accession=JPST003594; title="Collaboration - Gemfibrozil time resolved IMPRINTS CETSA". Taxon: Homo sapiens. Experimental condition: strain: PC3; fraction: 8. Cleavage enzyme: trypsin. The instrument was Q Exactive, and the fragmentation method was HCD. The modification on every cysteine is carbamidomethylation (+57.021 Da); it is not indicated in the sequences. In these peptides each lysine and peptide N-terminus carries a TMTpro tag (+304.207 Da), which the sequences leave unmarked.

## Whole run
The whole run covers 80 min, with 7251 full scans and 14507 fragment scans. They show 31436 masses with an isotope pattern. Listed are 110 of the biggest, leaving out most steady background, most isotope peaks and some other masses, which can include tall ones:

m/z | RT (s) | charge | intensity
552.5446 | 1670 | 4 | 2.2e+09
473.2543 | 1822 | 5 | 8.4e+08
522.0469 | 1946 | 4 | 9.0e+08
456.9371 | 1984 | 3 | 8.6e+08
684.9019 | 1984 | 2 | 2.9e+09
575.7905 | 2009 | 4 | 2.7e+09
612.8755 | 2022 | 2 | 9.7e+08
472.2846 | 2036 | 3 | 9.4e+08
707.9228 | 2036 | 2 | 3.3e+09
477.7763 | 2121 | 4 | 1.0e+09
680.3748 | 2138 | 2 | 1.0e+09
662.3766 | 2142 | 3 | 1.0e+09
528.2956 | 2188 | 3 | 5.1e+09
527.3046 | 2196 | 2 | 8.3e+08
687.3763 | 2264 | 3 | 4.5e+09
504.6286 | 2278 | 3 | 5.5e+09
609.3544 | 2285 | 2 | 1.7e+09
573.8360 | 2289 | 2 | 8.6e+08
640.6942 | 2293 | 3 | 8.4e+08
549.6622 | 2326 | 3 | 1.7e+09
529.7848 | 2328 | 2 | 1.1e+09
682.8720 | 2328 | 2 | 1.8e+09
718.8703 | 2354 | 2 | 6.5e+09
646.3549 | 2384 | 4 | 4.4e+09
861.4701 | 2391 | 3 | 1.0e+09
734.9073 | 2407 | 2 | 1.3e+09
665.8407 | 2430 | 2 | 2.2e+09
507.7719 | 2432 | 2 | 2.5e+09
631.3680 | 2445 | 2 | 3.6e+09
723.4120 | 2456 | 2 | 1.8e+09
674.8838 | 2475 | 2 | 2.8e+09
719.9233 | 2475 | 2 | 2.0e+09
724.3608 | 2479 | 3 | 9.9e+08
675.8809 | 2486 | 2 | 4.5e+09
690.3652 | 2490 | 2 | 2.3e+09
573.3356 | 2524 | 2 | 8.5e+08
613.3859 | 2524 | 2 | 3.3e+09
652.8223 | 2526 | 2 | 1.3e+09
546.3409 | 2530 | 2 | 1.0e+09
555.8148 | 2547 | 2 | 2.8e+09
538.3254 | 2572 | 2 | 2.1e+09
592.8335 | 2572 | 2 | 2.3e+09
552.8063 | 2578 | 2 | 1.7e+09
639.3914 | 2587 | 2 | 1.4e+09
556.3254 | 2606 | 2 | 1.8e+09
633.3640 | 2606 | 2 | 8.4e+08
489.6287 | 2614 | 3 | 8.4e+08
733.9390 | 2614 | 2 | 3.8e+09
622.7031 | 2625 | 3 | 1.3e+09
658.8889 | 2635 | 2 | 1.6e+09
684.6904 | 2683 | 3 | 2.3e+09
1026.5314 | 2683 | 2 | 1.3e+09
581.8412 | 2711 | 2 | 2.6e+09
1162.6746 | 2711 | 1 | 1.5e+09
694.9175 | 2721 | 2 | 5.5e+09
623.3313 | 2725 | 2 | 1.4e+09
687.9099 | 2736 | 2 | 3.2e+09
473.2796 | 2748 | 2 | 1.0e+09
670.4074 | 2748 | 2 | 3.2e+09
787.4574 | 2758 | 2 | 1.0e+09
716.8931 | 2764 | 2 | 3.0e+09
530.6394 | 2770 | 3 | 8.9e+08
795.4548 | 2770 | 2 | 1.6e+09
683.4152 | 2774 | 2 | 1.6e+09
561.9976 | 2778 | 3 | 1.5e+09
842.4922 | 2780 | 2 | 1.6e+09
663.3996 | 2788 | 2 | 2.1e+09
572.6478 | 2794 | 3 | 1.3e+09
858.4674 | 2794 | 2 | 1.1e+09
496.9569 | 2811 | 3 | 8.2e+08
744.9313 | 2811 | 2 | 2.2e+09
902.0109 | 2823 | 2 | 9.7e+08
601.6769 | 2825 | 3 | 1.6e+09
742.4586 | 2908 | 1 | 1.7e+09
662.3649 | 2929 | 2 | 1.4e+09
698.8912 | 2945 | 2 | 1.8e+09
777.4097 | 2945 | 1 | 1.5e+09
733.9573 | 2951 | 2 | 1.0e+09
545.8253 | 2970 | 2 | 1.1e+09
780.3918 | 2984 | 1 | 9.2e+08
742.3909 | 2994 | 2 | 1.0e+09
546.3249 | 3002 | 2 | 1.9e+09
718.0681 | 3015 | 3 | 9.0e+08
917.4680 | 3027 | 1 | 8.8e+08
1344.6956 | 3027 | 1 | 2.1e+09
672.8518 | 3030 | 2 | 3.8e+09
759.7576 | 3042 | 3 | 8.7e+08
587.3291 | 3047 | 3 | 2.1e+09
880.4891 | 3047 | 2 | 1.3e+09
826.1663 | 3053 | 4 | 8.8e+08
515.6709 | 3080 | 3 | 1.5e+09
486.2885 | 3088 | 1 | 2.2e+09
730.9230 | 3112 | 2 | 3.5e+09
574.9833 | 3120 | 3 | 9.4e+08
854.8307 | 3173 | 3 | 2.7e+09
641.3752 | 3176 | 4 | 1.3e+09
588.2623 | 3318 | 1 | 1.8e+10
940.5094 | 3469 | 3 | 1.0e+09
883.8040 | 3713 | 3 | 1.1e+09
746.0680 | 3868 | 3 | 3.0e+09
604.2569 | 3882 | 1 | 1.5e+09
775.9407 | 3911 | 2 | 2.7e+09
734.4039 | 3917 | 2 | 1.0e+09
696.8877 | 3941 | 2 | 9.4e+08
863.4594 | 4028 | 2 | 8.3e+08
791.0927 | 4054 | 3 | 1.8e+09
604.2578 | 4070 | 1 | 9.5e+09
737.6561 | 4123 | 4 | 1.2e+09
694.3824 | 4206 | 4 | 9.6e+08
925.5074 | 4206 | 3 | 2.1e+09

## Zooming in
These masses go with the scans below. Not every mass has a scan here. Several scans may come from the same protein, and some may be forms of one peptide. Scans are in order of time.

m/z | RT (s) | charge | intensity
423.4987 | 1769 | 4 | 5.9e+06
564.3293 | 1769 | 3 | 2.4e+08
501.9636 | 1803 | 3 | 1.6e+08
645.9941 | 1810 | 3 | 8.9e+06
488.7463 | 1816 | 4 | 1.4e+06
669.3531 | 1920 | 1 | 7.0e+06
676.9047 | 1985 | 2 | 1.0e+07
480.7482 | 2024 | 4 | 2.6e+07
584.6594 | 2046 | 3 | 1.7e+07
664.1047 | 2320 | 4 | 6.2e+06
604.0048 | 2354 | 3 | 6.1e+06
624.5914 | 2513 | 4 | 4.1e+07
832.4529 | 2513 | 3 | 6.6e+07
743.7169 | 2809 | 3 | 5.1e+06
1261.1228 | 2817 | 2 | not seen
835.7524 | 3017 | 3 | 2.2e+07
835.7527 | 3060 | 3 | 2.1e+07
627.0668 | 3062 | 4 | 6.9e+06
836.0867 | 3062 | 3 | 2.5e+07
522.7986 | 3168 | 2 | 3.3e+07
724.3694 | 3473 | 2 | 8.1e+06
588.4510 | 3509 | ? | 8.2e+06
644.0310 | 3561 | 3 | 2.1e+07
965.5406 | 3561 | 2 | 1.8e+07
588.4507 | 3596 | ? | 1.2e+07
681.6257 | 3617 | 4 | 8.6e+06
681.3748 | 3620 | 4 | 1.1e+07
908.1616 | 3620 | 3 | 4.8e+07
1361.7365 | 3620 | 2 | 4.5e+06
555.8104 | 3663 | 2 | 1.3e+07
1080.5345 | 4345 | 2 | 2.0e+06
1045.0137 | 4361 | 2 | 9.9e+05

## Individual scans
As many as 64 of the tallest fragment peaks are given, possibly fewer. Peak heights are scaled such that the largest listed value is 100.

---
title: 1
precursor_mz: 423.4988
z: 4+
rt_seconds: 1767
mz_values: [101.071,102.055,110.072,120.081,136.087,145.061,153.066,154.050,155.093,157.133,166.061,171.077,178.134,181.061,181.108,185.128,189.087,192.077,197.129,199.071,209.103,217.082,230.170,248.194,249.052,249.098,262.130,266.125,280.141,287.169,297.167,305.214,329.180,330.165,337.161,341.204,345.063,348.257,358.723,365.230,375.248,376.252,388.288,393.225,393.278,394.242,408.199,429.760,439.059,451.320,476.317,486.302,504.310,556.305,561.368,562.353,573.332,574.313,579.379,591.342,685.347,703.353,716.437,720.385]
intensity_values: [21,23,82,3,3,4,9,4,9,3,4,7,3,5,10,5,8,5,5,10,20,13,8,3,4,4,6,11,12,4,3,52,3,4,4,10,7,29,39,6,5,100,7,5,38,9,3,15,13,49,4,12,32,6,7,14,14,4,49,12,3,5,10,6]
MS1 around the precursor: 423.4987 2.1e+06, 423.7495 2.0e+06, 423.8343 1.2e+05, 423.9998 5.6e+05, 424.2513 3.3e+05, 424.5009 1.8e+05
Fragment assignments: b1 at 376.252, imm(H) at 110.072, tag ion at 305.214, y1 at 451.320, y2 at 579.379, y3²⁺ at 358.723, b2 at 504.310, a1 at 348.257, imm(E) at 102.055, imm(Q) at 101.071, AH internal at 209.103, y5²⁺ at 429.760, b3-H2O at 573.332, y2-NH3 at 562.353, SE internal at 217.082, y6²⁺ at 486.302, AAH internal at 280.141, b3 at 591.342, HQ internal at 266.125, SE-H2O internal at 199.071, AH-CO internal at 181.108, y3 at 716.437, y4²⁺ at 394.242, SE-CO internal at 189.087, y2-H2O at 561.368, b4 at 720.385, LA internal at 185.128, b4-NH3 at 703.353, LAAH internal at 393.225, a2 at 476.317, b3-NH3 at 574.313, SEL internal at 330.165, AHQ internal at 337.161, AAHQ internal at 408.199, LA-CO internal at 157.133
Assignment: AQSELAAHQK
Est. probability: 0.99
Protein: Proteasome subunit alpha type-1 (PSMA1, P25786)

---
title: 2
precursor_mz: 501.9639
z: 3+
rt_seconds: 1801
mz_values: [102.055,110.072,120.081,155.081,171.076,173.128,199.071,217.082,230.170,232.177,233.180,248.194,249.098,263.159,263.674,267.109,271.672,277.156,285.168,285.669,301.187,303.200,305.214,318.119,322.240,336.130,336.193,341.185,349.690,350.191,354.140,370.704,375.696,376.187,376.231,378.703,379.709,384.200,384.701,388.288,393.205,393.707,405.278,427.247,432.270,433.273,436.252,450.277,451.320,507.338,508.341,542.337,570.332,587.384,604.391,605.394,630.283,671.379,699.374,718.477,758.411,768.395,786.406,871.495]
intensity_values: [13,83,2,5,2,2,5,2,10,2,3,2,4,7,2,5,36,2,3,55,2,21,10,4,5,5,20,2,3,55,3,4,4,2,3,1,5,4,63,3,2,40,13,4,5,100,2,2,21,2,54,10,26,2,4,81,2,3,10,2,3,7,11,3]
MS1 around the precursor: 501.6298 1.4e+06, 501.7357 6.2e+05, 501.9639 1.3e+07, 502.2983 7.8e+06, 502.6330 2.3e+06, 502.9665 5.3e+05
Fragment assignments: b1 at 433.273, imm(H) at 110.072, y3 at 605.394, b4-H2O²⁺ at 384.701, b2²⁺ at 285.669, b3²⁺ at 350.191, y2 at 508.341, b4²⁺ at 393.707, b2 at 570.332, y1 at 451.320, y3²⁺ at 303.200, a1 at 405.278, imm(E) at 102.055, b4 at 786.406, tag ion at 305.214, a2 at 542.337, b3 at 699.374, b4-H2O at 768.395, HES-H2O internal at 336.130, HE internal at 267.109, ES-H2O internal at 199.071, PG internal at 155.081, HE-H2O internal at 249.098, a4 at 758.411, HES internal at 354.140, a3 at 671.379, b2-NH3²⁺ at 277.156, b3-H2O²⁺ at 341.185, ES internal at 217.082, y4 at 718.477, y3-H2O at 587.384
Assignment: QHESIPGK
Est. probability: 0.99
Protein: Immortalization up-regulated protein (IMUP, Q9GZP8)

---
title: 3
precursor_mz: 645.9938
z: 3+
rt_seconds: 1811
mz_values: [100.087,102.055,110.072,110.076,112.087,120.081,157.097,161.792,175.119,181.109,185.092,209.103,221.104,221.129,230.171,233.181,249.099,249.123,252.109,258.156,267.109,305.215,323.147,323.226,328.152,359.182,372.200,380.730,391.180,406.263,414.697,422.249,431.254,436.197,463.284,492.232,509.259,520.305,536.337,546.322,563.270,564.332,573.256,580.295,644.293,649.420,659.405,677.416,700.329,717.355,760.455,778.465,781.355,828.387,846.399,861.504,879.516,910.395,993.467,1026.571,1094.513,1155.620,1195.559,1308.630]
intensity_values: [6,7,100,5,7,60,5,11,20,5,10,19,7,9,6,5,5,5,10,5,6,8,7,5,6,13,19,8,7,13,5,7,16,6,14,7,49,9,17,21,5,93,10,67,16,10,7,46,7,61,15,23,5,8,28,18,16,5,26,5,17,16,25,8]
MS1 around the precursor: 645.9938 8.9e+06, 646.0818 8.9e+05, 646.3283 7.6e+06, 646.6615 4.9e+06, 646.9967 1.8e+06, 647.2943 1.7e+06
Fragment assignments: imm(H) at 110.072, b3 at 564.332, y5-CH4SO at 580.295, y6-CH4SO at 717.355, imm(F) at 120.081, y4-CH4SO at 509.259, b4 at 677.416, y7-CH4SO at 846.399, y8-CH4SO at 993.467, y10-CH4SO at 1195.559, b5 at 778.465, b3-H2O at 546.322, y1 at 175.119, HA internal at 209.103, y3-CH4SO at 372.200, b6-H2O at 861.504, a3 at 536.337, y9-CH4SO at 1094.513, y5 at 644.293, b6 at 879.516, b8 at 1155.620, b5-H2O at 760.455, b2 at 463.284, y6-CH4SO²⁺ at 359.182, b1 at 406.263, a4 at 649.420, y4 at 573.256, HN internal at 252.109, TF-CO internal at 221.129, tag ion at 305.215, imm(R-NH3) at 112.087, b4-H2O at 659.405, y6²⁺ at 391.180, imm(E) at 102.055, AHN internal at 323.147, y3 at 436.197, EH internal at 267.109, y7 at 910.395, y2-CH4SO at 258.156, b7 at 1026.571, y6 at 781.355, HA-CO internal at 181.109, EH-H2O internal at 249.099, TF internal at 249.123
Assignment: TGTITTFEHAHNM[Oxidation]R
Est. probability: 0.99
Protein: Elongation factor 2 (EEF2, P13639)

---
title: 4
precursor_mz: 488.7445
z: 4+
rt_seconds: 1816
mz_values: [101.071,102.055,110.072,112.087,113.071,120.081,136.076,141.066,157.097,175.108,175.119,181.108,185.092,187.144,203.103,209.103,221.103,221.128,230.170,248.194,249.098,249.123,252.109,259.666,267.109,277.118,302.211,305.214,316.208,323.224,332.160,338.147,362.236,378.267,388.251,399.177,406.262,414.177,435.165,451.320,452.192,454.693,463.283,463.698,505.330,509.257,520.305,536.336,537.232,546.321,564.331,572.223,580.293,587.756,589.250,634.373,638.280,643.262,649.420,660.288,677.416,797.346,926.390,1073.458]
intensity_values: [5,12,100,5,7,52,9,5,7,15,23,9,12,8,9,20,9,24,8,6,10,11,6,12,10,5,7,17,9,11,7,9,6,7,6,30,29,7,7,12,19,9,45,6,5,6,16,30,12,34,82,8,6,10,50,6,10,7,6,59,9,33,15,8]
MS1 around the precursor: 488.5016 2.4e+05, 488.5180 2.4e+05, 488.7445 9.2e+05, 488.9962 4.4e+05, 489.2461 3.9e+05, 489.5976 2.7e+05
Against scan 3, this peptide measures about 15.99 Da heavier. The peaks in common include that scan's b1, b2, b3, b4 and y1. Shifted by that mass, divided by the ion's charge: scan 3's y3 to 452.192, y4 to 589.250, y5 to 660.288, y6 to 797.346, y6²⁺ to 399.177.
Fragment assignments: imm(H) at 110.072, b3 at 564.331, y5 at 660.288, imm(F) at 120.081, y4 at 589.250, b2 at 463.283, b3-H2O at 546.321, y6 at 797.346, a3 at 536.336, y6²⁺ at 399.177, b1 at 406.262, TF-CO internal at 221.128, y1 at 175.119, HA internal at 209.103, y3 at 452.192, tag ion at 305.214, y7 at 926.390, TT-CO internal at 175.108, imm(E) at 102.055, TT-H2O internal at 185.092, y8²⁺ at 537.232, TF internal at 249.123, y10²⁺ at 638.280, y9²⁺ at 587.756, EH-H2O internal at 249.098, EH internal at 267.109, HA-CO internal at 181.108, b4 at 677.416, y7-H2O²⁺ at 454.693, y2 at 338.147, TT internal at 203.103, y8 at 1073.458, y4-NH3 at 572.223, FEH internal at 414.177, y3-NH3 at 435.165, a1 at 378.267, y5-NH3 at 643.262, y7²⁺ at 463.698, HN internal at 252.109, a4 at 649.420, imm(R-NH3) at 112.087, FE internal at 277.118
Assignment: TGTITTFEHAHNM[Dioxidation]R
Est. probability: 0.90
Protein: Elongation factor 2 (EEF2, P13639)

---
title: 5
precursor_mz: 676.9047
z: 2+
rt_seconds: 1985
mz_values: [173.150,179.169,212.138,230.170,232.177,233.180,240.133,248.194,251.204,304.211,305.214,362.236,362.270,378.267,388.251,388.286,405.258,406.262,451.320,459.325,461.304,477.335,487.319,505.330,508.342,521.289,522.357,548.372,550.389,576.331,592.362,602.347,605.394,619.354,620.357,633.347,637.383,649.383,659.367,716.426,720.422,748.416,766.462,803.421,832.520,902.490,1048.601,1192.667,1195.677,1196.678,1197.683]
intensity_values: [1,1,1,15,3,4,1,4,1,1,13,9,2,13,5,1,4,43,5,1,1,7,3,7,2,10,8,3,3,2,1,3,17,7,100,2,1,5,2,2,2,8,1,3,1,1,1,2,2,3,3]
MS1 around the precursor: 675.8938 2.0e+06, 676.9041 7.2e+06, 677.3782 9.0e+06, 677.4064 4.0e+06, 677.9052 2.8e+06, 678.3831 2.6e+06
Fragment assignments: b3 at 620.357, b1 at 406.262, y3 at 605.394, tag ion at 305.214, a1 at 378.267, b2 at 521.289, b4 at 748.416, y1 at 451.320, b3-H2O at 602.347, y4-NH3 at 716.426, a4 at 720.422, y2 at 508.342, a3 at 592.362, y5 at 832.520, b6 at 902.490
Assignment: TDVQPGK
Est. probability: 0.99
Protein: Transcription factor SOX-9 (SOX9, P48436)

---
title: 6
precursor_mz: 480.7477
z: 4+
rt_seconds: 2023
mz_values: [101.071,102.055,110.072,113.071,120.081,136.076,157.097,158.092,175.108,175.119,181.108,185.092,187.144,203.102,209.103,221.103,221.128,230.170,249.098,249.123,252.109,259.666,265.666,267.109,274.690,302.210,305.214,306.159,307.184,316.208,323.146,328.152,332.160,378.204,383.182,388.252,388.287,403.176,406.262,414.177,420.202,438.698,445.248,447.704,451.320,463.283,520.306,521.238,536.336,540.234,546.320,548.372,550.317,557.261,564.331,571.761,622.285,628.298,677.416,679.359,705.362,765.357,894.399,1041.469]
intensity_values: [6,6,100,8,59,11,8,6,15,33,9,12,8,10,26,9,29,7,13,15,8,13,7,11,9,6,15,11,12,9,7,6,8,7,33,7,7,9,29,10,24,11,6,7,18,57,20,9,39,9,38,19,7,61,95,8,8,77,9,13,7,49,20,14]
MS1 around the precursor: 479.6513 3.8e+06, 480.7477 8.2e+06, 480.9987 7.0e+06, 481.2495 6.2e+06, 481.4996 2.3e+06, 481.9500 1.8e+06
Against scan 3, the neutral mass is about 16.00 Da lighter. Shared peaks include that scan's b1, b2, b3, b4 and y1. Moved by the same mass, divided by the ion's charge: scan 3's y3 to 420.202, y4 to 557.261, y5 to 628.298, y6 to 765.357, y6²⁺ to 383.182.
Fragment assignments: imm(H) at 110.072, b3 at 564.331, y5 at 628.298, y4 at 557.261, imm(F) at 120.081, b2 at 463.283, y6 at 765.357, a3 at 536.336, b3-H2O at 546.320, y6²⁺ at 383.182, y1 at 175.119, TF-CO internal at 221.128, b1 at 406.262, HA internal at 209.103, y3 at 420.202, y7 at 894.399, tag ion at 305.214, TF internal at 249.123, TT-CO internal at 175.108, y8 at 1041.469, EH-H2O internal at 249.098, TT-H2O internal at 185.092, EH internal at 267.109, y7-H2O²⁺ at 438.698, y2 at 306.159, TT internal at 203.102, FEH internal at 414.177, y8²⁺ at 521.238, y3-NH3 at 403.176, HA-CO internal at 181.108, y4-NH3 at 540.234, b4 at 677.416, HN internal at 252.109, y9²⁺ at 571.761, y10²⁺ at 622.285, y7²⁺ at 447.704, AHN internal at 323.146, y1-NH3 at 158.092, imm(E) at 102.055
Assignment: TGTITTFEHAHNMR
Est. probability: 0.99
Protein: Elongation factor 2 (EEF2, P13639)

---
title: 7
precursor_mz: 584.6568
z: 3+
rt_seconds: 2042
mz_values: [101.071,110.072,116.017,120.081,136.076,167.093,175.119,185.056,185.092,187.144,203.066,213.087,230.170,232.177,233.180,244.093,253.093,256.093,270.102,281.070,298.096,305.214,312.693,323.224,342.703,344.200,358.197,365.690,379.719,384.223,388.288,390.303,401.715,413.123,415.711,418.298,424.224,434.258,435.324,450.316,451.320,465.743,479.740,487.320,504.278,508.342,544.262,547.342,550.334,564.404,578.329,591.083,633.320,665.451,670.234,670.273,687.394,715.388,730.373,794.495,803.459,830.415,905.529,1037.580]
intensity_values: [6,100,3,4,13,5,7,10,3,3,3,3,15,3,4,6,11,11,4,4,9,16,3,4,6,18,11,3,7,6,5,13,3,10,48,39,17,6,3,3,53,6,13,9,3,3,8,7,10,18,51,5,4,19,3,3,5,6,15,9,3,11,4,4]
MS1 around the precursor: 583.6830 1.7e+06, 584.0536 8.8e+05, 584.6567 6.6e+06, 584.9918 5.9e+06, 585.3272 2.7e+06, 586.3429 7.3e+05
Fragment assignments: imm(H) at 110.072, y1 at 451.320, b2 at 578.329, b4²⁺ at 415.711, b1 at 418.298, y3 at 665.451, y2 at 564.404, tag ion at 305.214, b5²⁺ at 479.740, a1 at 390.303, b4 at 830.415, HD internal at 253.093, b3²⁺ at 358.197, a2 at 550.334, CHD internal at 413.123, CH internal at 298.096, y4 at 794.495, b6²⁺ at 544.262, DQ internal at 244.093, imm(Q) at 101.071, b3 at 715.388, a3 at 687.394, CH-CO internal at 270.102, y5-NH3 at 905.529, y6 at 1037.580
Assignment: ICHDQETIK
Est. probability: 0.99
Protein: Phosphopentomutase (PGM2, Q96G03)

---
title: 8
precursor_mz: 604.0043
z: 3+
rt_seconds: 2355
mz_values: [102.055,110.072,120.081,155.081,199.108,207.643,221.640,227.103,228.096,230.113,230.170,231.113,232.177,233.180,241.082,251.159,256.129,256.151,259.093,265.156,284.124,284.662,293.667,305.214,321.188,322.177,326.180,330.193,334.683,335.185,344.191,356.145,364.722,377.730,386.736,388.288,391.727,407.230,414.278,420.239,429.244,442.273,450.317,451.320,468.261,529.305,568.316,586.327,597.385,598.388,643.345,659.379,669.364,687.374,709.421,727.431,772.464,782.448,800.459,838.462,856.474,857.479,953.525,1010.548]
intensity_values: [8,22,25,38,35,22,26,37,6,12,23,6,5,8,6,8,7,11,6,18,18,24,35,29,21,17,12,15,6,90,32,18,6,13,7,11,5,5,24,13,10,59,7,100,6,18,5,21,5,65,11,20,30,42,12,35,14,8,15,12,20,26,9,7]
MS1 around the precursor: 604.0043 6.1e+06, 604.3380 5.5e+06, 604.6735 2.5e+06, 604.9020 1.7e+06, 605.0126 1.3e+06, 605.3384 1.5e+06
Fragment assignments: none
Assignment: unidentified

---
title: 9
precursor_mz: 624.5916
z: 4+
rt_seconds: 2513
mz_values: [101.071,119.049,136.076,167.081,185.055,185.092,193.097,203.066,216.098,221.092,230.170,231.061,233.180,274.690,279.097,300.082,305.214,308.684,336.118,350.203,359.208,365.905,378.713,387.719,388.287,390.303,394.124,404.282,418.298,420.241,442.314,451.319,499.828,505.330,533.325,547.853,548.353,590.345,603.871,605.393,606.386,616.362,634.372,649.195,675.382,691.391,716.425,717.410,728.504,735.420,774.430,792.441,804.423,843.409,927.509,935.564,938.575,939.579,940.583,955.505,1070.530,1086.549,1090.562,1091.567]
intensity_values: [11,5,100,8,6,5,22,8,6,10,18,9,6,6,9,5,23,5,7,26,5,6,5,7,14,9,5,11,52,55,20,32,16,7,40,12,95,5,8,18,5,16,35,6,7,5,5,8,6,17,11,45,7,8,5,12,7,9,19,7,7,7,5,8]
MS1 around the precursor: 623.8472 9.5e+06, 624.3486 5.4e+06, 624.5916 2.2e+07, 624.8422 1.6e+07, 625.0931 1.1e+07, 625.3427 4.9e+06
Fragment assignments: imm(Y) at 136.076, y4²⁺ at 548.353, b1 at 420.241, b5 at 792.441, b2 at 533.325, b3 at 634.372, y1 at 451.319, tag ion at 305.214, GY-CO internal at 193.097, y2²⁺ at 442.314, b4 at 735.420, b3-H2O at 616.362, y3²⁺ at 499.828, b5-H2O at 774.430, imm(Q) at 101.071, GY internal at 221.092, YD internal at 279.097, DD internal at 231.061, y5-NH3²⁺ at 603.871, DS internal at 203.066, b4-H2O at 717.410, b7 at 1070.530, a2 at 505.330, b6 at 955.505, GYD internal at 336.118, SQ internal at 216.098, DS-H2O internal at 185.055, y4³⁺ at 365.905, YDD internal at 394.124, a6 at 927.509
Assignment: DLTTGYDDSQPDKK
Est. probability: 0.99
Protein: Phosphopentomutase (PGM2, Q96G03)

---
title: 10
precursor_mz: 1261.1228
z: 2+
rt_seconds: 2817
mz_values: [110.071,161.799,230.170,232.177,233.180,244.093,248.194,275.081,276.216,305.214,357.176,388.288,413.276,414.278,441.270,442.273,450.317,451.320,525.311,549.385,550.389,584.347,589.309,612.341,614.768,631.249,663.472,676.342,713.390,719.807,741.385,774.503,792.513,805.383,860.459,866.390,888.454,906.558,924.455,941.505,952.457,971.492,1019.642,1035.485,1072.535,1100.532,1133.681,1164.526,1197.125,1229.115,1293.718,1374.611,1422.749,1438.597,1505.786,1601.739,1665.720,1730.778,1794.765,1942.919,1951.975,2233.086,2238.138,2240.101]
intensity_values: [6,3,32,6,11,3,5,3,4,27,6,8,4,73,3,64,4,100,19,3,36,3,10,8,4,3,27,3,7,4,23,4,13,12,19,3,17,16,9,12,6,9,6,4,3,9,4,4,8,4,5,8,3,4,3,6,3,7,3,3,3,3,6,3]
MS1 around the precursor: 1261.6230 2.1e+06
Fragment assignments: y1 at 451.320, a1 at 414.278, b1 at 442.273, y2 at 550.389, tag ion at 305.214, y3 at 663.472, b4-CH4SO at 741.385, b2-CH4SO at 525.311, b5-CH4SO at 888.454, y5 at 906.558, y4 at 792.513, b4 at 805.383, b2 at 589.309, a5 at 924.455, b3-CH4SO at 612.341, b5 at 952.457, imm(H) at 110.071, y6 at 1019.642, LNE internal at 357.176, y8 at 1293.718, b6-CH4SO at 1035.485, b7²⁺ at 614.768, y4-H2O at 774.503, y7 at 1133.681, b7-CH4SO at 1164.526, b9-CH4SO at 1438.597, CN internal at 275.081, b12-CH4SO at 1794.765, NE internal at 244.093, b3 at 676.342, y10-CH4SO at 1505.786, y9 at 1422.749
Assignment: HM[Oxidation]SEFM[Oxidation]ECNLNELVK
Est. probability: 0.99
Protein: Proteasome subunit alpha type-1 (PSMA1, P25786)

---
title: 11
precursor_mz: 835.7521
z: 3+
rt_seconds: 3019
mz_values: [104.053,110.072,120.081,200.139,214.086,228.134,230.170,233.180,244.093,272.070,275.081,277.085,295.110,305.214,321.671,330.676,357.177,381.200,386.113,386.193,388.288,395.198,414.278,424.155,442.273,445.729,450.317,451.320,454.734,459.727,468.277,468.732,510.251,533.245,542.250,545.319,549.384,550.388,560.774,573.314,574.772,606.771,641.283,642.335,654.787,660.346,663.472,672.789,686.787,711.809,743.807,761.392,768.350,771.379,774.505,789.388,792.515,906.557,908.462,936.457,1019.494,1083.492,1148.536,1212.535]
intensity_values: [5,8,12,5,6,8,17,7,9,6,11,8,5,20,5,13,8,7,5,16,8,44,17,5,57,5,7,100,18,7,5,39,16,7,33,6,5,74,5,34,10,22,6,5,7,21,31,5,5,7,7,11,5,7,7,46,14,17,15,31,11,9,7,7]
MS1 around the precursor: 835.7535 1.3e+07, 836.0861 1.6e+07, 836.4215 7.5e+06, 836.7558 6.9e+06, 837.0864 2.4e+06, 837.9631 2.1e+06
Relative to scan 10, this peptide measures about 16.00 Da lighter. Shared peaks include scan 10's b1, y1, y2, y3, y4 and y5. Moved by the same mass, divided by the ion's charge: that scan's b2 to 573.314, b3 to 660.346, b4 to 789.388, b5 to 936.457, b7²⁺ to 606.771.
Fragment assignments: y1 at 451.320, y2 at 550.388, b1 at 442.273, b4 at 789.388, b4²⁺ at 395.198, b5²⁺ at 468.732, b2 at 573.314, b6²⁺ at 542.250, y3 at 663.472, b5 at 936.457, b7²⁺ at 606.771, b3 at 660.346, tag ion at 305.214, y5 at 906.557, a1 at 414.278, b4-H2O²⁺ at 386.193, a5 at 908.462, y4 at 792.515, b3²⁺ at 330.676, imm(F) at 120.081, CN internal at 275.081, b6-CH4SO at 1019.494, a4 at 761.392, b6 at 1083.492, NE internal at 244.093, LNE internal at 357.177, imm(H) at 110.072, M[Oxidation]E internal at 277.085, NL internal at 228.134, b7 at 1212.535, y4-H2O at 774.505, b7-CH4SO at 1148.536, b5-H2O²⁺ at 459.727, b6-H2O²⁺ at 533.245, b9²⁺ at 743.807, b4-H2O at 771.379, a2 at 545.319, b8²⁺ at 686.787, EFM[Oxidation] internal at 424.155, b3-H2O²⁺ at 321.671, FM[Oxidation] internal at 295.110, b3-H2O at 642.335, NL-CO internal at 200.139, imm(M) at 104.053
Assignment: HMSEFM[Oxidation]ECNLNELVK
Est. probability: 0.99
Protein: Proteasome subunit alpha type-1 (PSMA1, P25786)

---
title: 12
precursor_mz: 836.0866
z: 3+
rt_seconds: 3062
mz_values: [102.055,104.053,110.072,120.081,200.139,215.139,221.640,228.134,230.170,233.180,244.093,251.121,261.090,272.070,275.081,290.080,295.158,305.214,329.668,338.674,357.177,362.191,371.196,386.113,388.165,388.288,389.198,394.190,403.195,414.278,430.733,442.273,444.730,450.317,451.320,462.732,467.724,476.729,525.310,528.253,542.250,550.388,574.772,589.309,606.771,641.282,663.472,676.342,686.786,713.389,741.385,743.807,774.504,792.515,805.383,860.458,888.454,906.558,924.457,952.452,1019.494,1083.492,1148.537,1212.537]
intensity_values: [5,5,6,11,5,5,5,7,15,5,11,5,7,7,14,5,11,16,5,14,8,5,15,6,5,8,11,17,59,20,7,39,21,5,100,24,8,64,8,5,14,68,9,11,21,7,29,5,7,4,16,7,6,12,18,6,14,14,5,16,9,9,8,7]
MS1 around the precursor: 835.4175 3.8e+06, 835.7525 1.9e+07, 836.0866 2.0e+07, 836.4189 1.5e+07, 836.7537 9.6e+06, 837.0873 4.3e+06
Fragment assignments: y1 at 451.320, y2 at 550.388, b5²⁺ at 476.729, b4²⁺ at 403.195, b1 at 442.273, y3 at 663.472, b7²⁺ at 606.771, a1 at 414.278, b4 at 805.383, b4-H2O²⁺ at 394.190, b5 at 952.452, tag ion at 305.214, b4-CH4SO at 741.385, CN internal at 275.081, b3²⁺ at 338.674, b6²⁺ at 542.250, y5 at 906.558, b5-CH4SO at 888.454, y4 at 792.515, b2²⁺ at 295.158, b2 at 589.309, NE internal at 244.093, imm(F) at 120.081, b6 at 1083.492, b6-CH4SO at 1019.494, LNE internal at 357.177, b7-CH4SO at 1148.537, b2-CH4SO at 525.310, b5-H2O²⁺ at 467.724, NL internal at 228.134, b7 at 1212.537, b8²⁺ at 686.786, EC-H2O internal at 272.070, ME internal at 261.090, b9²⁺ at 743.807, imm(H) at 110.072, y4-H2O at 774.504, imm(M) at 104.053, a5 at 924.457, b3 at 676.342, NL-CO internal at 200.139, EC internal at 290.080, CNL internal at 388.165, imm(E) at 102.055, b3-H2O²⁺ at 329.668, b1²⁺ at 221.640
Assignment: HM[Oxidation]SEFMECNLNELVK selected as M+1
Est. probability: 0.99
Protein: Proteasome subunit alpha type-1 (PSMA1, P25786)

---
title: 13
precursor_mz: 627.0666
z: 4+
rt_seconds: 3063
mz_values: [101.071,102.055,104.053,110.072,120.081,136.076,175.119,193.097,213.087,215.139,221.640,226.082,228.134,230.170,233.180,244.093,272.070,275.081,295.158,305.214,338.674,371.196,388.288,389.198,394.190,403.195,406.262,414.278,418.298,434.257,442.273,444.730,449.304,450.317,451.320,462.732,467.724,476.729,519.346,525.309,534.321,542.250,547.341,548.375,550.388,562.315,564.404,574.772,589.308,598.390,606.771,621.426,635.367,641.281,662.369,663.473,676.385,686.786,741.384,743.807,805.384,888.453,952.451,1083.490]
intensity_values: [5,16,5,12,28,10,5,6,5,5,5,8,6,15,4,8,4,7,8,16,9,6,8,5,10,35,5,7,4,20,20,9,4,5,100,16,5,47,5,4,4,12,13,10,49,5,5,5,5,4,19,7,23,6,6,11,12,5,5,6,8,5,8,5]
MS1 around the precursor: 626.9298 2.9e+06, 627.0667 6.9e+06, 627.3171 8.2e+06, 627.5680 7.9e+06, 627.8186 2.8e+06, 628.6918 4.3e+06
Same neutral mass as scan 11, in a different charge state. A modification may sit on another residue here, which would move the fragments between the two sites. Recurring here: scan 11's b6, b6²⁺, b7²⁺, b8²⁺, b9²⁺, y1, y2 and y3.
Fragment assignments: y1 at 451.320, y2 at 550.388, b5²⁺ at 476.729, b4²⁺ at 403.195, imm(F) at 120.081, b1 at 442.273, b7²⁺ at 606.771, tag ion at 305.214, imm(E) at 102.055, b6²⁺ at 542.250, imm(H) at 110.072, y3 at 663.473, b4-H2O²⁺ at 394.190, b3²⁺ at 338.674, b4 at 805.384, NE internal at 244.093, NE-H2O internal at 226.082, b2²⁺ at 295.158, b5 at 952.451, CN internal at 275.081, a1 at 414.278, NL internal at 228.134, b9²⁺ at 743.807, b1²⁺ at 221.640, imm(M) at 104.053, b5-CH4SO at 888.453, b8²⁺ at 686.786, b5-H2O²⁺ at 467.724, b2 at 589.308, b6 at 1083.490, b4-CH4SO at 741.384, b2-CH4SO at 525.309
Assignment: HM[Oxidation]SEFMECNLNELVK
Est. probability: 0.99
Protein: Proteasome subunit alpha type-1 (PSMA1, P25786)

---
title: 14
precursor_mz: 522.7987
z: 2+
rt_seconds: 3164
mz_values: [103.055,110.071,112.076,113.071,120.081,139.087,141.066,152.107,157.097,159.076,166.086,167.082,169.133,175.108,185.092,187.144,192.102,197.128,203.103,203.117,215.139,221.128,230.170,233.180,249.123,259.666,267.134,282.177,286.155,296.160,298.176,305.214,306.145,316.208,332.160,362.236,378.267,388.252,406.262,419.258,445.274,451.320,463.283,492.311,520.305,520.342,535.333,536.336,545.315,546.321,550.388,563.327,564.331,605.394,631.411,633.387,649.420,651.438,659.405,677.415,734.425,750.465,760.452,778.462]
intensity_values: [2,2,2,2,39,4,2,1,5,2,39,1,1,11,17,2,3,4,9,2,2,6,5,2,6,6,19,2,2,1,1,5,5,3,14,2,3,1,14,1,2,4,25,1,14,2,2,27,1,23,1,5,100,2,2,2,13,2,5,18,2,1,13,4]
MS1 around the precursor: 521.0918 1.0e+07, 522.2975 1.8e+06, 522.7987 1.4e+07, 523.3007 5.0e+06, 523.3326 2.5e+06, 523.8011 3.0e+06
Compared with scan 6, the neutral mass is about 875.38 Da lighter. Shared peaks include scan 6's b1, b2, b3 and b4. Shifted by that mass: that scan's y8 to 166.086 (y1 here).
Fragment assignments: b3 at 564.331, y1 at 166.086, imm(F) at 120.081, a3 at 536.336, b2 at 463.283, b3-H2O at 546.321, y2 at 267.134, b4 at 677.415, TT-H2O internal at 185.092, b1 at 406.262, a4 at 649.420, b5-H2O at 760.452, TT-CO internal at 175.108, TT internal at 203.103, y2-H2O at 249.123, tag ion at 305.214, b4-H2O at 659.405, TI-H2O internal at 197.128, b5 at 778.462, a1 at 378.267, GT internal at 159.076, b2-H2O at 445.274, TI-CO internal at 187.144, TI internal at 215.139, GT-H2O internal at 141.066, a5 at 750.465
Assignment: TGTITTF
Est. probability: 0.99
Protein: Elongation factor 2 (EEF2, P13639)

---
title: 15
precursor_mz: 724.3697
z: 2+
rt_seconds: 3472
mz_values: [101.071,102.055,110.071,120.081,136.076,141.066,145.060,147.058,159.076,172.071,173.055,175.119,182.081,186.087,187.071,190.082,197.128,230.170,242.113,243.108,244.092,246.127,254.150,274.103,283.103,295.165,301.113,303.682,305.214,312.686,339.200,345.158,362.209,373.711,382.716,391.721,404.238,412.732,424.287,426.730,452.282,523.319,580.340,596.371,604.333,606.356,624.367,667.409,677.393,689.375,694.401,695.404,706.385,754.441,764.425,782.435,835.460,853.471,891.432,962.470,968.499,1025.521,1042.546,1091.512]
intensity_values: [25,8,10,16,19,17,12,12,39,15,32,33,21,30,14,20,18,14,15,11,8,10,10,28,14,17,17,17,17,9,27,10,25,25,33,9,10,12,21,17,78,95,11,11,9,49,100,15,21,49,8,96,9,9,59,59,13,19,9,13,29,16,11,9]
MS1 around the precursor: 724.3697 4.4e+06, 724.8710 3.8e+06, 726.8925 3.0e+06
Fragment assignments: b3 at 624.367, b4 at 695.404, b2 at 523.319, b1 at 452.282, b5-H2O at 764.425, b5 at 782.435, b3-H2O at 606.356, AS internal at 159.076, DG internal at 173.055, GQ internal at 186.087, b7 at 968.499, SAD internal at 274.103, imm(Q) at 101.071, b4-H2O at 677.393, a1 at 424.287, y1 at 182.081, imm(Y) at 136.076, b6 at 853.471, tag ion at 305.214, AS-H2O internal at 141.066, y2 at 295.165, DGQ internal at 301.113, b8 at 1025.521, imm(F) at 120.081, a4 at 667.409, AD internal at 187.071, b6-H2O at 835.460, DG-CO internal at 145.060, a3 at 596.371, a5 at 754.441, ADG internal at 244.092
Assignment: FATASADGQIY
Est. probability: 0.99
Protein: WD repeat-containing protein 1 (WDR1, O75083)

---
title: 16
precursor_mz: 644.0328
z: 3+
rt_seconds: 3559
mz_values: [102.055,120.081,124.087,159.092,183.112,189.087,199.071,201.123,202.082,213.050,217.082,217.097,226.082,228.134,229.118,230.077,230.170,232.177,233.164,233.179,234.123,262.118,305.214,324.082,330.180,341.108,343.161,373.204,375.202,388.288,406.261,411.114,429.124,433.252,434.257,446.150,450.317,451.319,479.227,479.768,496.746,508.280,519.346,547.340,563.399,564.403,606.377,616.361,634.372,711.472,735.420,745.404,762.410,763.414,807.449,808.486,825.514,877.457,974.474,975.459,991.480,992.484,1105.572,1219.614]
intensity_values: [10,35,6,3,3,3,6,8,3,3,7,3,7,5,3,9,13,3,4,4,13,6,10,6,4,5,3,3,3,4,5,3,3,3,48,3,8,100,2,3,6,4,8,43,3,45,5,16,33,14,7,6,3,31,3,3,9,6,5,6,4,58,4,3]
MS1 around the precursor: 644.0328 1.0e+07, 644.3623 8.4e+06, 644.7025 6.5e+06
Fragment assignments: y1 at 451.319, b6 at 992.484, b1 at 434.257, y2 at 564.403, b2 at 547.340, imm(F) at 120.081, b3 at 634.372, b4 at 763.414, b3-H2O at 616.361, y3 at 711.472, NF-CO internal at 234.123, tag ion at 305.214, imm(E) at 102.055, ND internal at 230.077, y4 at 825.514, LS internal at 201.123, a2 at 519.346, SE internal at 217.082, a4 at 735.420, b5 at 877.457, NF internal at 262.118, SE-H2O internal at 199.071, b4-H2O at 745.404, b6-NH3 at 975.459, b6-H2O at 974.474, a3 at 606.377, a1 at 406.261, LN internal at 228.134, b7 at 1105.572, ND-CO internal at 202.082, SEND internal at 446.150, b8 at 1219.614, NDL internal at 343.161, y4-NH3 at 808.486, LNF internal at 375.202, DL internal at 229.118, SE-CO internal at 189.087, LS-H2O internal at 183.112
Assignment: ELSENDLNFIK
Est. probability: 0.99
Protein: Elongation factor 2 (EEF2, P13639)

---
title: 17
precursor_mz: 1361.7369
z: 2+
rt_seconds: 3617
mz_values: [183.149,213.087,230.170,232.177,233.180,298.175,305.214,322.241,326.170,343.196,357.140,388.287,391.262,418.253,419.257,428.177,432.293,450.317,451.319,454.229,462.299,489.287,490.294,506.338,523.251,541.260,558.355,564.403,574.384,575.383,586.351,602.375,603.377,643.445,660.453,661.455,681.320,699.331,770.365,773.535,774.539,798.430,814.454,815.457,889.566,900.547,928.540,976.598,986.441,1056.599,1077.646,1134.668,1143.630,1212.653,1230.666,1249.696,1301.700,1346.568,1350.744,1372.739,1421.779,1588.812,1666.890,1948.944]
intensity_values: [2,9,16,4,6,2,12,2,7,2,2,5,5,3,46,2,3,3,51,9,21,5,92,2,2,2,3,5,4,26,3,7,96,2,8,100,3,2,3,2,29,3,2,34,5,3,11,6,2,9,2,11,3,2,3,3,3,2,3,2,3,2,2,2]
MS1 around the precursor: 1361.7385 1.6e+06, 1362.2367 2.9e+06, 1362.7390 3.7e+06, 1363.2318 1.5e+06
Fragment assignments: y3 at 661.455, b3 at 603.377, b2 at 490.294, y1 at 451.319, b1 at 419.257, b5 at 815.457, y4 at 774.539, a3 at 575.383, a2 at 462.299, tag ion at 305.214, y8 at 1134.668, b6 at 928.540, b7 at 1056.599, PD internal at 213.087, PDIQ internal at 454.229, LPD internal at 326.170, y6 at 976.598, y2 at 564.403, y5 at 889.566, a1 at 391.262, y10 at 1350.744, b10 at 1301.700, b5-NH3 at 798.430, b8 at 1143.630, b3-NH3 at 586.351, y9 at 1249.696, b9 at 1230.666, y11 at 1421.779, a6 at 900.547, PDIQS internal at 541.260, b11 at 1372.739, b13 at 1588.812, b9-H2O at 1212.653, y7 at 1077.646, y3-H2O at 643.445, y14 at 1666.890, b17 at 1948.944
Assignment: NALPDIQSSAATDGTSDLPLK
Est. probability: 0.99
Protein: cAMP-dependent protein kinase inhibitor beta (PKIB, Q9C010)

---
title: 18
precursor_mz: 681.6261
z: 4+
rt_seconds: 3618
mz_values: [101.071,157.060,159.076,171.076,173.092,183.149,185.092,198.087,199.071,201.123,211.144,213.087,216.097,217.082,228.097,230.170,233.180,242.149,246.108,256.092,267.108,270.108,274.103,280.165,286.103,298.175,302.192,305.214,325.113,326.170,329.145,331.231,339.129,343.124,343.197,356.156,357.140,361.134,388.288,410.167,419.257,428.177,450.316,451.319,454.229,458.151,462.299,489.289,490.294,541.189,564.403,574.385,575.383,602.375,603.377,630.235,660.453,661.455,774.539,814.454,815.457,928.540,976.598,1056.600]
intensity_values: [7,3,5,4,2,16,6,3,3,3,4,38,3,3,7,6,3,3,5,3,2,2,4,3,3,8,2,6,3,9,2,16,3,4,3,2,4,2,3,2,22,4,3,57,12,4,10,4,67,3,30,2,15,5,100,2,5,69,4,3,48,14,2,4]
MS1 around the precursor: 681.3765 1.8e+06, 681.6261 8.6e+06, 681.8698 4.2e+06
Fragment assignments: b3 at 603.377, y3 at 661.455, b2 at 490.294, y1 at 451.319, b5 at 815.457, PD internal at 213.087, y2 at 564.403, b1 at 419.257, y3²⁺ at 331.231, LP-CO internal at 183.149, a3 at 575.383, b6 at 928.540, PDIQ internal at 454.229, a2 at 462.299, LPD internal at 326.170, SSA-H2O internal at 228.097, imm(Q) at 101.071, tag ion at 305.214, PD-CO internal at 185.092, SA internal at 159.076, SSA internal at 246.108, TDG internal at 274.103, y4 at 774.539, LP internal at 211.144, b7 at 1056.600, IQ internal at 242.149, TDG-H2O internal at 256.092, QS-H2O internal at 198.087, TD internal at 217.082, QS internal at 216.097, TD-H2O internal at 199.071, AT internal at 173.092, DGTS internal at 361.134, y6 at 976.598
Assignment: NALPDIQSSAATDGTSDLPLK selected as M+1
Est. probability: 0.99
Protein: cAMP-dependent protein kinase inhibitor beta (PKIB, Q9C010)

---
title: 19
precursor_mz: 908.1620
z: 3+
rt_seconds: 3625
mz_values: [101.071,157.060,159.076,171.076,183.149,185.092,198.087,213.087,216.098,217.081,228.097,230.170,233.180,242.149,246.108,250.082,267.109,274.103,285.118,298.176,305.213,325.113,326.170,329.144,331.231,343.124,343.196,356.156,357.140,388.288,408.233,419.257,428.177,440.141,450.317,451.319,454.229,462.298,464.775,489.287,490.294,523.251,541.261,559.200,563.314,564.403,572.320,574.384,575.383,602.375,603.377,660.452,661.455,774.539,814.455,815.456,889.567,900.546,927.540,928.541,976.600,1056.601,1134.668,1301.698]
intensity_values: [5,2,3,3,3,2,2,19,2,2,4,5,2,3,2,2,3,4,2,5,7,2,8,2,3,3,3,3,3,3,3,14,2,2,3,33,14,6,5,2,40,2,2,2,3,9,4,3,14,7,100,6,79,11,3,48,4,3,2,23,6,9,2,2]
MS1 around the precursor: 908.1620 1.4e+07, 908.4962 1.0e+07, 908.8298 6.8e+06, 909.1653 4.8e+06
Same neutral mass as scan 17, at another charge and at about the same time. Recurring here: scan 17's b10, y1, y2, y3, y4, y5, y6 and y8.
Fragment assignments: b3 at 603.377, y3 at 661.455, b5 at 815.456, b2 at 490.294, y1 at 451.319, b6 at 928.541, PD internal at 213.087, b1 at 419.257, PDIQ internal at 454.229, a3 at 575.383, y4 at 774.539, b7 at 1056.601, y2 at 564.403, LPD internal at 326.170, tag ion at 305.213, a2 at 462.298, y6 at 976.600, imm(Q) at 101.071, SSA-H2O internal at 228.097, y5 at 889.567, TDG internal at 274.103, y3²⁺ at 331.231, SA internal at 159.076, IQ internal at 242.149, a6 at 900.546, QS-H2O internal at 198.087, SSA internal at 246.108, PD-CO internal at 185.092, QS internal at 216.098, TD internal at 217.081, b10 at 1301.698, y8 at 1134.668, PDIQS internal at 541.261
Assignment: NALPDIQSSAATDGTSDLPLK
Est. probability: 0.99
Protein: cAMP-dependent protein kinase inhibitor beta (PKIB, Q9C010)

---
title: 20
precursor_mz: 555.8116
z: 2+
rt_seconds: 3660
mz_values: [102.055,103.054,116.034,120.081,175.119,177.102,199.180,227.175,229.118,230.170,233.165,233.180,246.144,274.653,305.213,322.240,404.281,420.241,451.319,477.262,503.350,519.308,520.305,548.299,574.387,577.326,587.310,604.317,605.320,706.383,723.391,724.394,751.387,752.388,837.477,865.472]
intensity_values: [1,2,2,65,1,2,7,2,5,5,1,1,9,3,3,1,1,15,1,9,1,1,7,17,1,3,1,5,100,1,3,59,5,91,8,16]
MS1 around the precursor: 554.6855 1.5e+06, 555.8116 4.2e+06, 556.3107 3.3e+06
Fragment assignments: b4 at 605.320, b5 at 752.388, imm(F) at 120.081, a5 at 724.394, b3 at 548.299, b6 at 865.472, b1 at 420.241, y2 at 246.144, b2 at 477.262, a6 at 837.477, LI-CO internal at 199.180, a3 at 520.305, y2-NH3 at 229.118, tag ion at 305.213, a4 at 577.326, LI internal at 227.175, y1-NH3 at 116.034, b4-H2O at 587.310
Assignment: DGAGFLIN
Est. probability: 0.99
Protein: Elongation factor 2 (EEF2, P13639)

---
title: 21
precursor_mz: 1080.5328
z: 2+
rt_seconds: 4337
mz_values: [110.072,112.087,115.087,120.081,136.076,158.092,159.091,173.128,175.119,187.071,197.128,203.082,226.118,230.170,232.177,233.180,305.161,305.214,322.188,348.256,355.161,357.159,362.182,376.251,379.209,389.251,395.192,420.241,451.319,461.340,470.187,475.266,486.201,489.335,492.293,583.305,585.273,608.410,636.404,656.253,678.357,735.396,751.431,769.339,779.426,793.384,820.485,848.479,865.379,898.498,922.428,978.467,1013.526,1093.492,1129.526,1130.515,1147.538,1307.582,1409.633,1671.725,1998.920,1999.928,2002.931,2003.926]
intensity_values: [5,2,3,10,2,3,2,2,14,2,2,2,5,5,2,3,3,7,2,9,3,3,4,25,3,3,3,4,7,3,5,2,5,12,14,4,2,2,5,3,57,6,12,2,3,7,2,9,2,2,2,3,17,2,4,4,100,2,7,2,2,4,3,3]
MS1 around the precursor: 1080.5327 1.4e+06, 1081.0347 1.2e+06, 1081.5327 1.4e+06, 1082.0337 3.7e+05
Fragment assignments: y10 at 1147.538, y6 at 678.357, b1 at 376.251, b6 at 1013.526, y4 at 492.293, y1 at 175.119, b2 at 489.335, b4 at 751.431, imm(F) at 120.081, a1 at 348.256, tag ion at 305.214, y7 at 793.384, y12 at 1409.633, PQ internal at 226.118, b3 at 636.404, DPQE internal at 470.187, y10-NH3 at 1130.515, y3-NH3 at 362.182, y10-H2O at 1129.526, PQEDGE internal at 656.253, y3 at 379.209, PQE internal at 355.161, y1-NH3 at 158.092, a2 at 461.340, y2-NH3 at 305.161, imm(R-NH3) at 112.087, y4-NH3 at 475.266, y8 at 922.428, y2 at 322.188, y14 at 1671.725, a3 at 608.410, b5 at 898.498, GE internal at 187.071
Assignment: ALFDFDPQEDGELGFR
Est. probability: 0.99
Protein: Growth factor receptor-bound protein 2 (GRB2, P62993)

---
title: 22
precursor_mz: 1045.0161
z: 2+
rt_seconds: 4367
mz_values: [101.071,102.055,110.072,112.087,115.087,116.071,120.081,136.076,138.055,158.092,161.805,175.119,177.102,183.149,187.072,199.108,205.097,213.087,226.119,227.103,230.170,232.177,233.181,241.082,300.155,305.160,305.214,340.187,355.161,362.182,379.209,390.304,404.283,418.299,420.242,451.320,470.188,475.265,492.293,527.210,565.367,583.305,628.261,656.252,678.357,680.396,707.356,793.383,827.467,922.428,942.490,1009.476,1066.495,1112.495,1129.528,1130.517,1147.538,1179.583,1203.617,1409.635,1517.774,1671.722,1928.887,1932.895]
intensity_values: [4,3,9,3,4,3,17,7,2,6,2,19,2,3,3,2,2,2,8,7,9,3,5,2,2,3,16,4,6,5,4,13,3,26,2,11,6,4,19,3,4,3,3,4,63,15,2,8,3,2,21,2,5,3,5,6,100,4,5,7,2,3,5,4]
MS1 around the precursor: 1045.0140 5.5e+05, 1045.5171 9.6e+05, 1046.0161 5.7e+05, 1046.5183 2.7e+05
Compared with scan 21, the neutral mass is about 71.03 Da lighter. Shared peaks include that scan's y3, y4, y6, y7, y8, y10, y12 and y14. Shifted by that mass: that scan's b2 to 418.299 (b1 here), b3 to 565.367 (b2 here), b4 to 680.396 (b3 here), b5 to 827.467 (b4 here), b6 to 942.490 (b5 here).
Fragment assignments: y10 at 1147.538, y6 at 678.357, b1 at 418.299, b5 at 942.490, y4 at 492.293, y1 at 175.119, imm(F) at 120.081, tag ion at 305.214, b3 at 680.396, a1 at 390.304, PQ internal at 226.119, y7 at 793.383, y12 at 1409.635, y10-NH3 at 1130.517, DPQE internal at 470.188, PQE internal at 355.161, y1-NH3 at 158.092, y3-NH3 at 362.182, y10-H2O at 1129.528, y3 at 379.209, b2 at 565.367, y4-NH3 at 475.265, PQEDGE internal at 656.252, imm(Q) at 101.071, y14 at 1671.722, imm(E) at 102.055, y2-NH3 at 305.160, GE internal at 187.072, b4 at 827.467, imm(R-NH3) at 112.087, PQEDG internal at 527.210, GF internal at 205.097, y8 at 922.428, DP internal at 213.087, GEL internal at 300.155, GF-CO internal at 177.102
Assignment: LFDFDPQEDGELGFR
Est. probability: 0.99
Protein: Growth factor receptor-bound protein 2 (GRB2, P62993)

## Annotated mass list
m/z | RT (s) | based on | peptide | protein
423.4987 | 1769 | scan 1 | AQSELAAHQK | PSMA1
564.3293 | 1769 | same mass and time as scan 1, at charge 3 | AQSELAAHQK | PSMA1
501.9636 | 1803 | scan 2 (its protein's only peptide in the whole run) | QHESIPGK | IMUP (rests on one peptide)
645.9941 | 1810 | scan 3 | TGTITTFEHAHNM[Oxidation]R | EEF2
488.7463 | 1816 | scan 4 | TGTITTFEHAHNM[Dioxidation]R | EEF2
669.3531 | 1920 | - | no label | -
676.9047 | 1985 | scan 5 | TDVQPGK | SOX9
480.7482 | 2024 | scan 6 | TGTITTFEHAHNMR | EEF2
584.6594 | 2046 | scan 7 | ICHDQETIK | PGM2
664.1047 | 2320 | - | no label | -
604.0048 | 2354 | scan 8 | no label | -
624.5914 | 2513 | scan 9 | DLTTGYDDSQPDKK | PGM2
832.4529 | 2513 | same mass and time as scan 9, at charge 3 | DLTTGYDDSQPDKK | PGM2
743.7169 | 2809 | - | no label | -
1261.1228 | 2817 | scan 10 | HM[Oxidation]SEFM[Oxidation]ECNLNELVK | PSMA1
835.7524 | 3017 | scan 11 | HMSEFM[Oxidation]ECNLNELVK | PSMA1
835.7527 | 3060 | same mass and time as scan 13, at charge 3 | HM[Oxidation]SEFMECNLNELVK | PSMA1
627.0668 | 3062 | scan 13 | HM[Oxidation]SEFMECNLNELVK | PSMA1
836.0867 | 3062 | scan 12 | HM[Oxidation]SEFMECNLNELVK selected as M+1 | PSMA1
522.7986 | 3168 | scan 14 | TGTITTF | EEF2
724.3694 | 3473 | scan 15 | FATASADGQIY | WDR1
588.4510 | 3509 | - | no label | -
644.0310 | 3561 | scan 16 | ELSENDLNFIK | EEF2
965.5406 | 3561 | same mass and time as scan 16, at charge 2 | ELSENDLNFIK | EEF2
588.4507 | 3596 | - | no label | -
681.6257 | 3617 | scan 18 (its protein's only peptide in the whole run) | NALPDIQSSAATDGTSDLPLK selected as M+1 | PKIB (rests on one peptide)
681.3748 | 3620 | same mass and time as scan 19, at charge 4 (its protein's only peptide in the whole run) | NALPDIQSSAATDGTSDLPLK | PKIB (rests on one peptide)
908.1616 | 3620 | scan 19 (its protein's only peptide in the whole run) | NALPDIQSSAATDGTSDLPLK | PKIB (rests on one peptide)
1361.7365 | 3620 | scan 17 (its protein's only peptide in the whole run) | NALPDIQSSAATDGTSDLPLK | PKIB (rests on one peptide)
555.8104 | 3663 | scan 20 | DGAGFLIN | EEF2
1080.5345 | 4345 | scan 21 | ALFDFDPQEDGELGFR | GRB2
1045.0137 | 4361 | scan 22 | LFDFDPQEDGELGFR | GRB2

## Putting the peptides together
- Scans 1, 10, 11, 12 and 13: 2 peptides of Proteasome subunit alpha type-1 (PSMA1, P25786). These scans cover residues 52-61 and 175-189 of its 263 residues.
- Scans 3, 4, 6, 14, 16 and 20: 4 peptides of Elongation factor 2 (EEF2, P13639). These scans cover residues 80-90, 94-101 and 482-495 of its 858 residues.
- Scans 7 and 9: 2 peptides of Phosphopentomutase (PGM2, Q96G03). These scans cover residues 483-491 and 520-533 of its 612 residues.
- Scans 21 and 22: 2 peptides of Growth factor receptor-bound protein 2 (GRB2, P62993). These scans cover residues 163-178 of its 217 residues.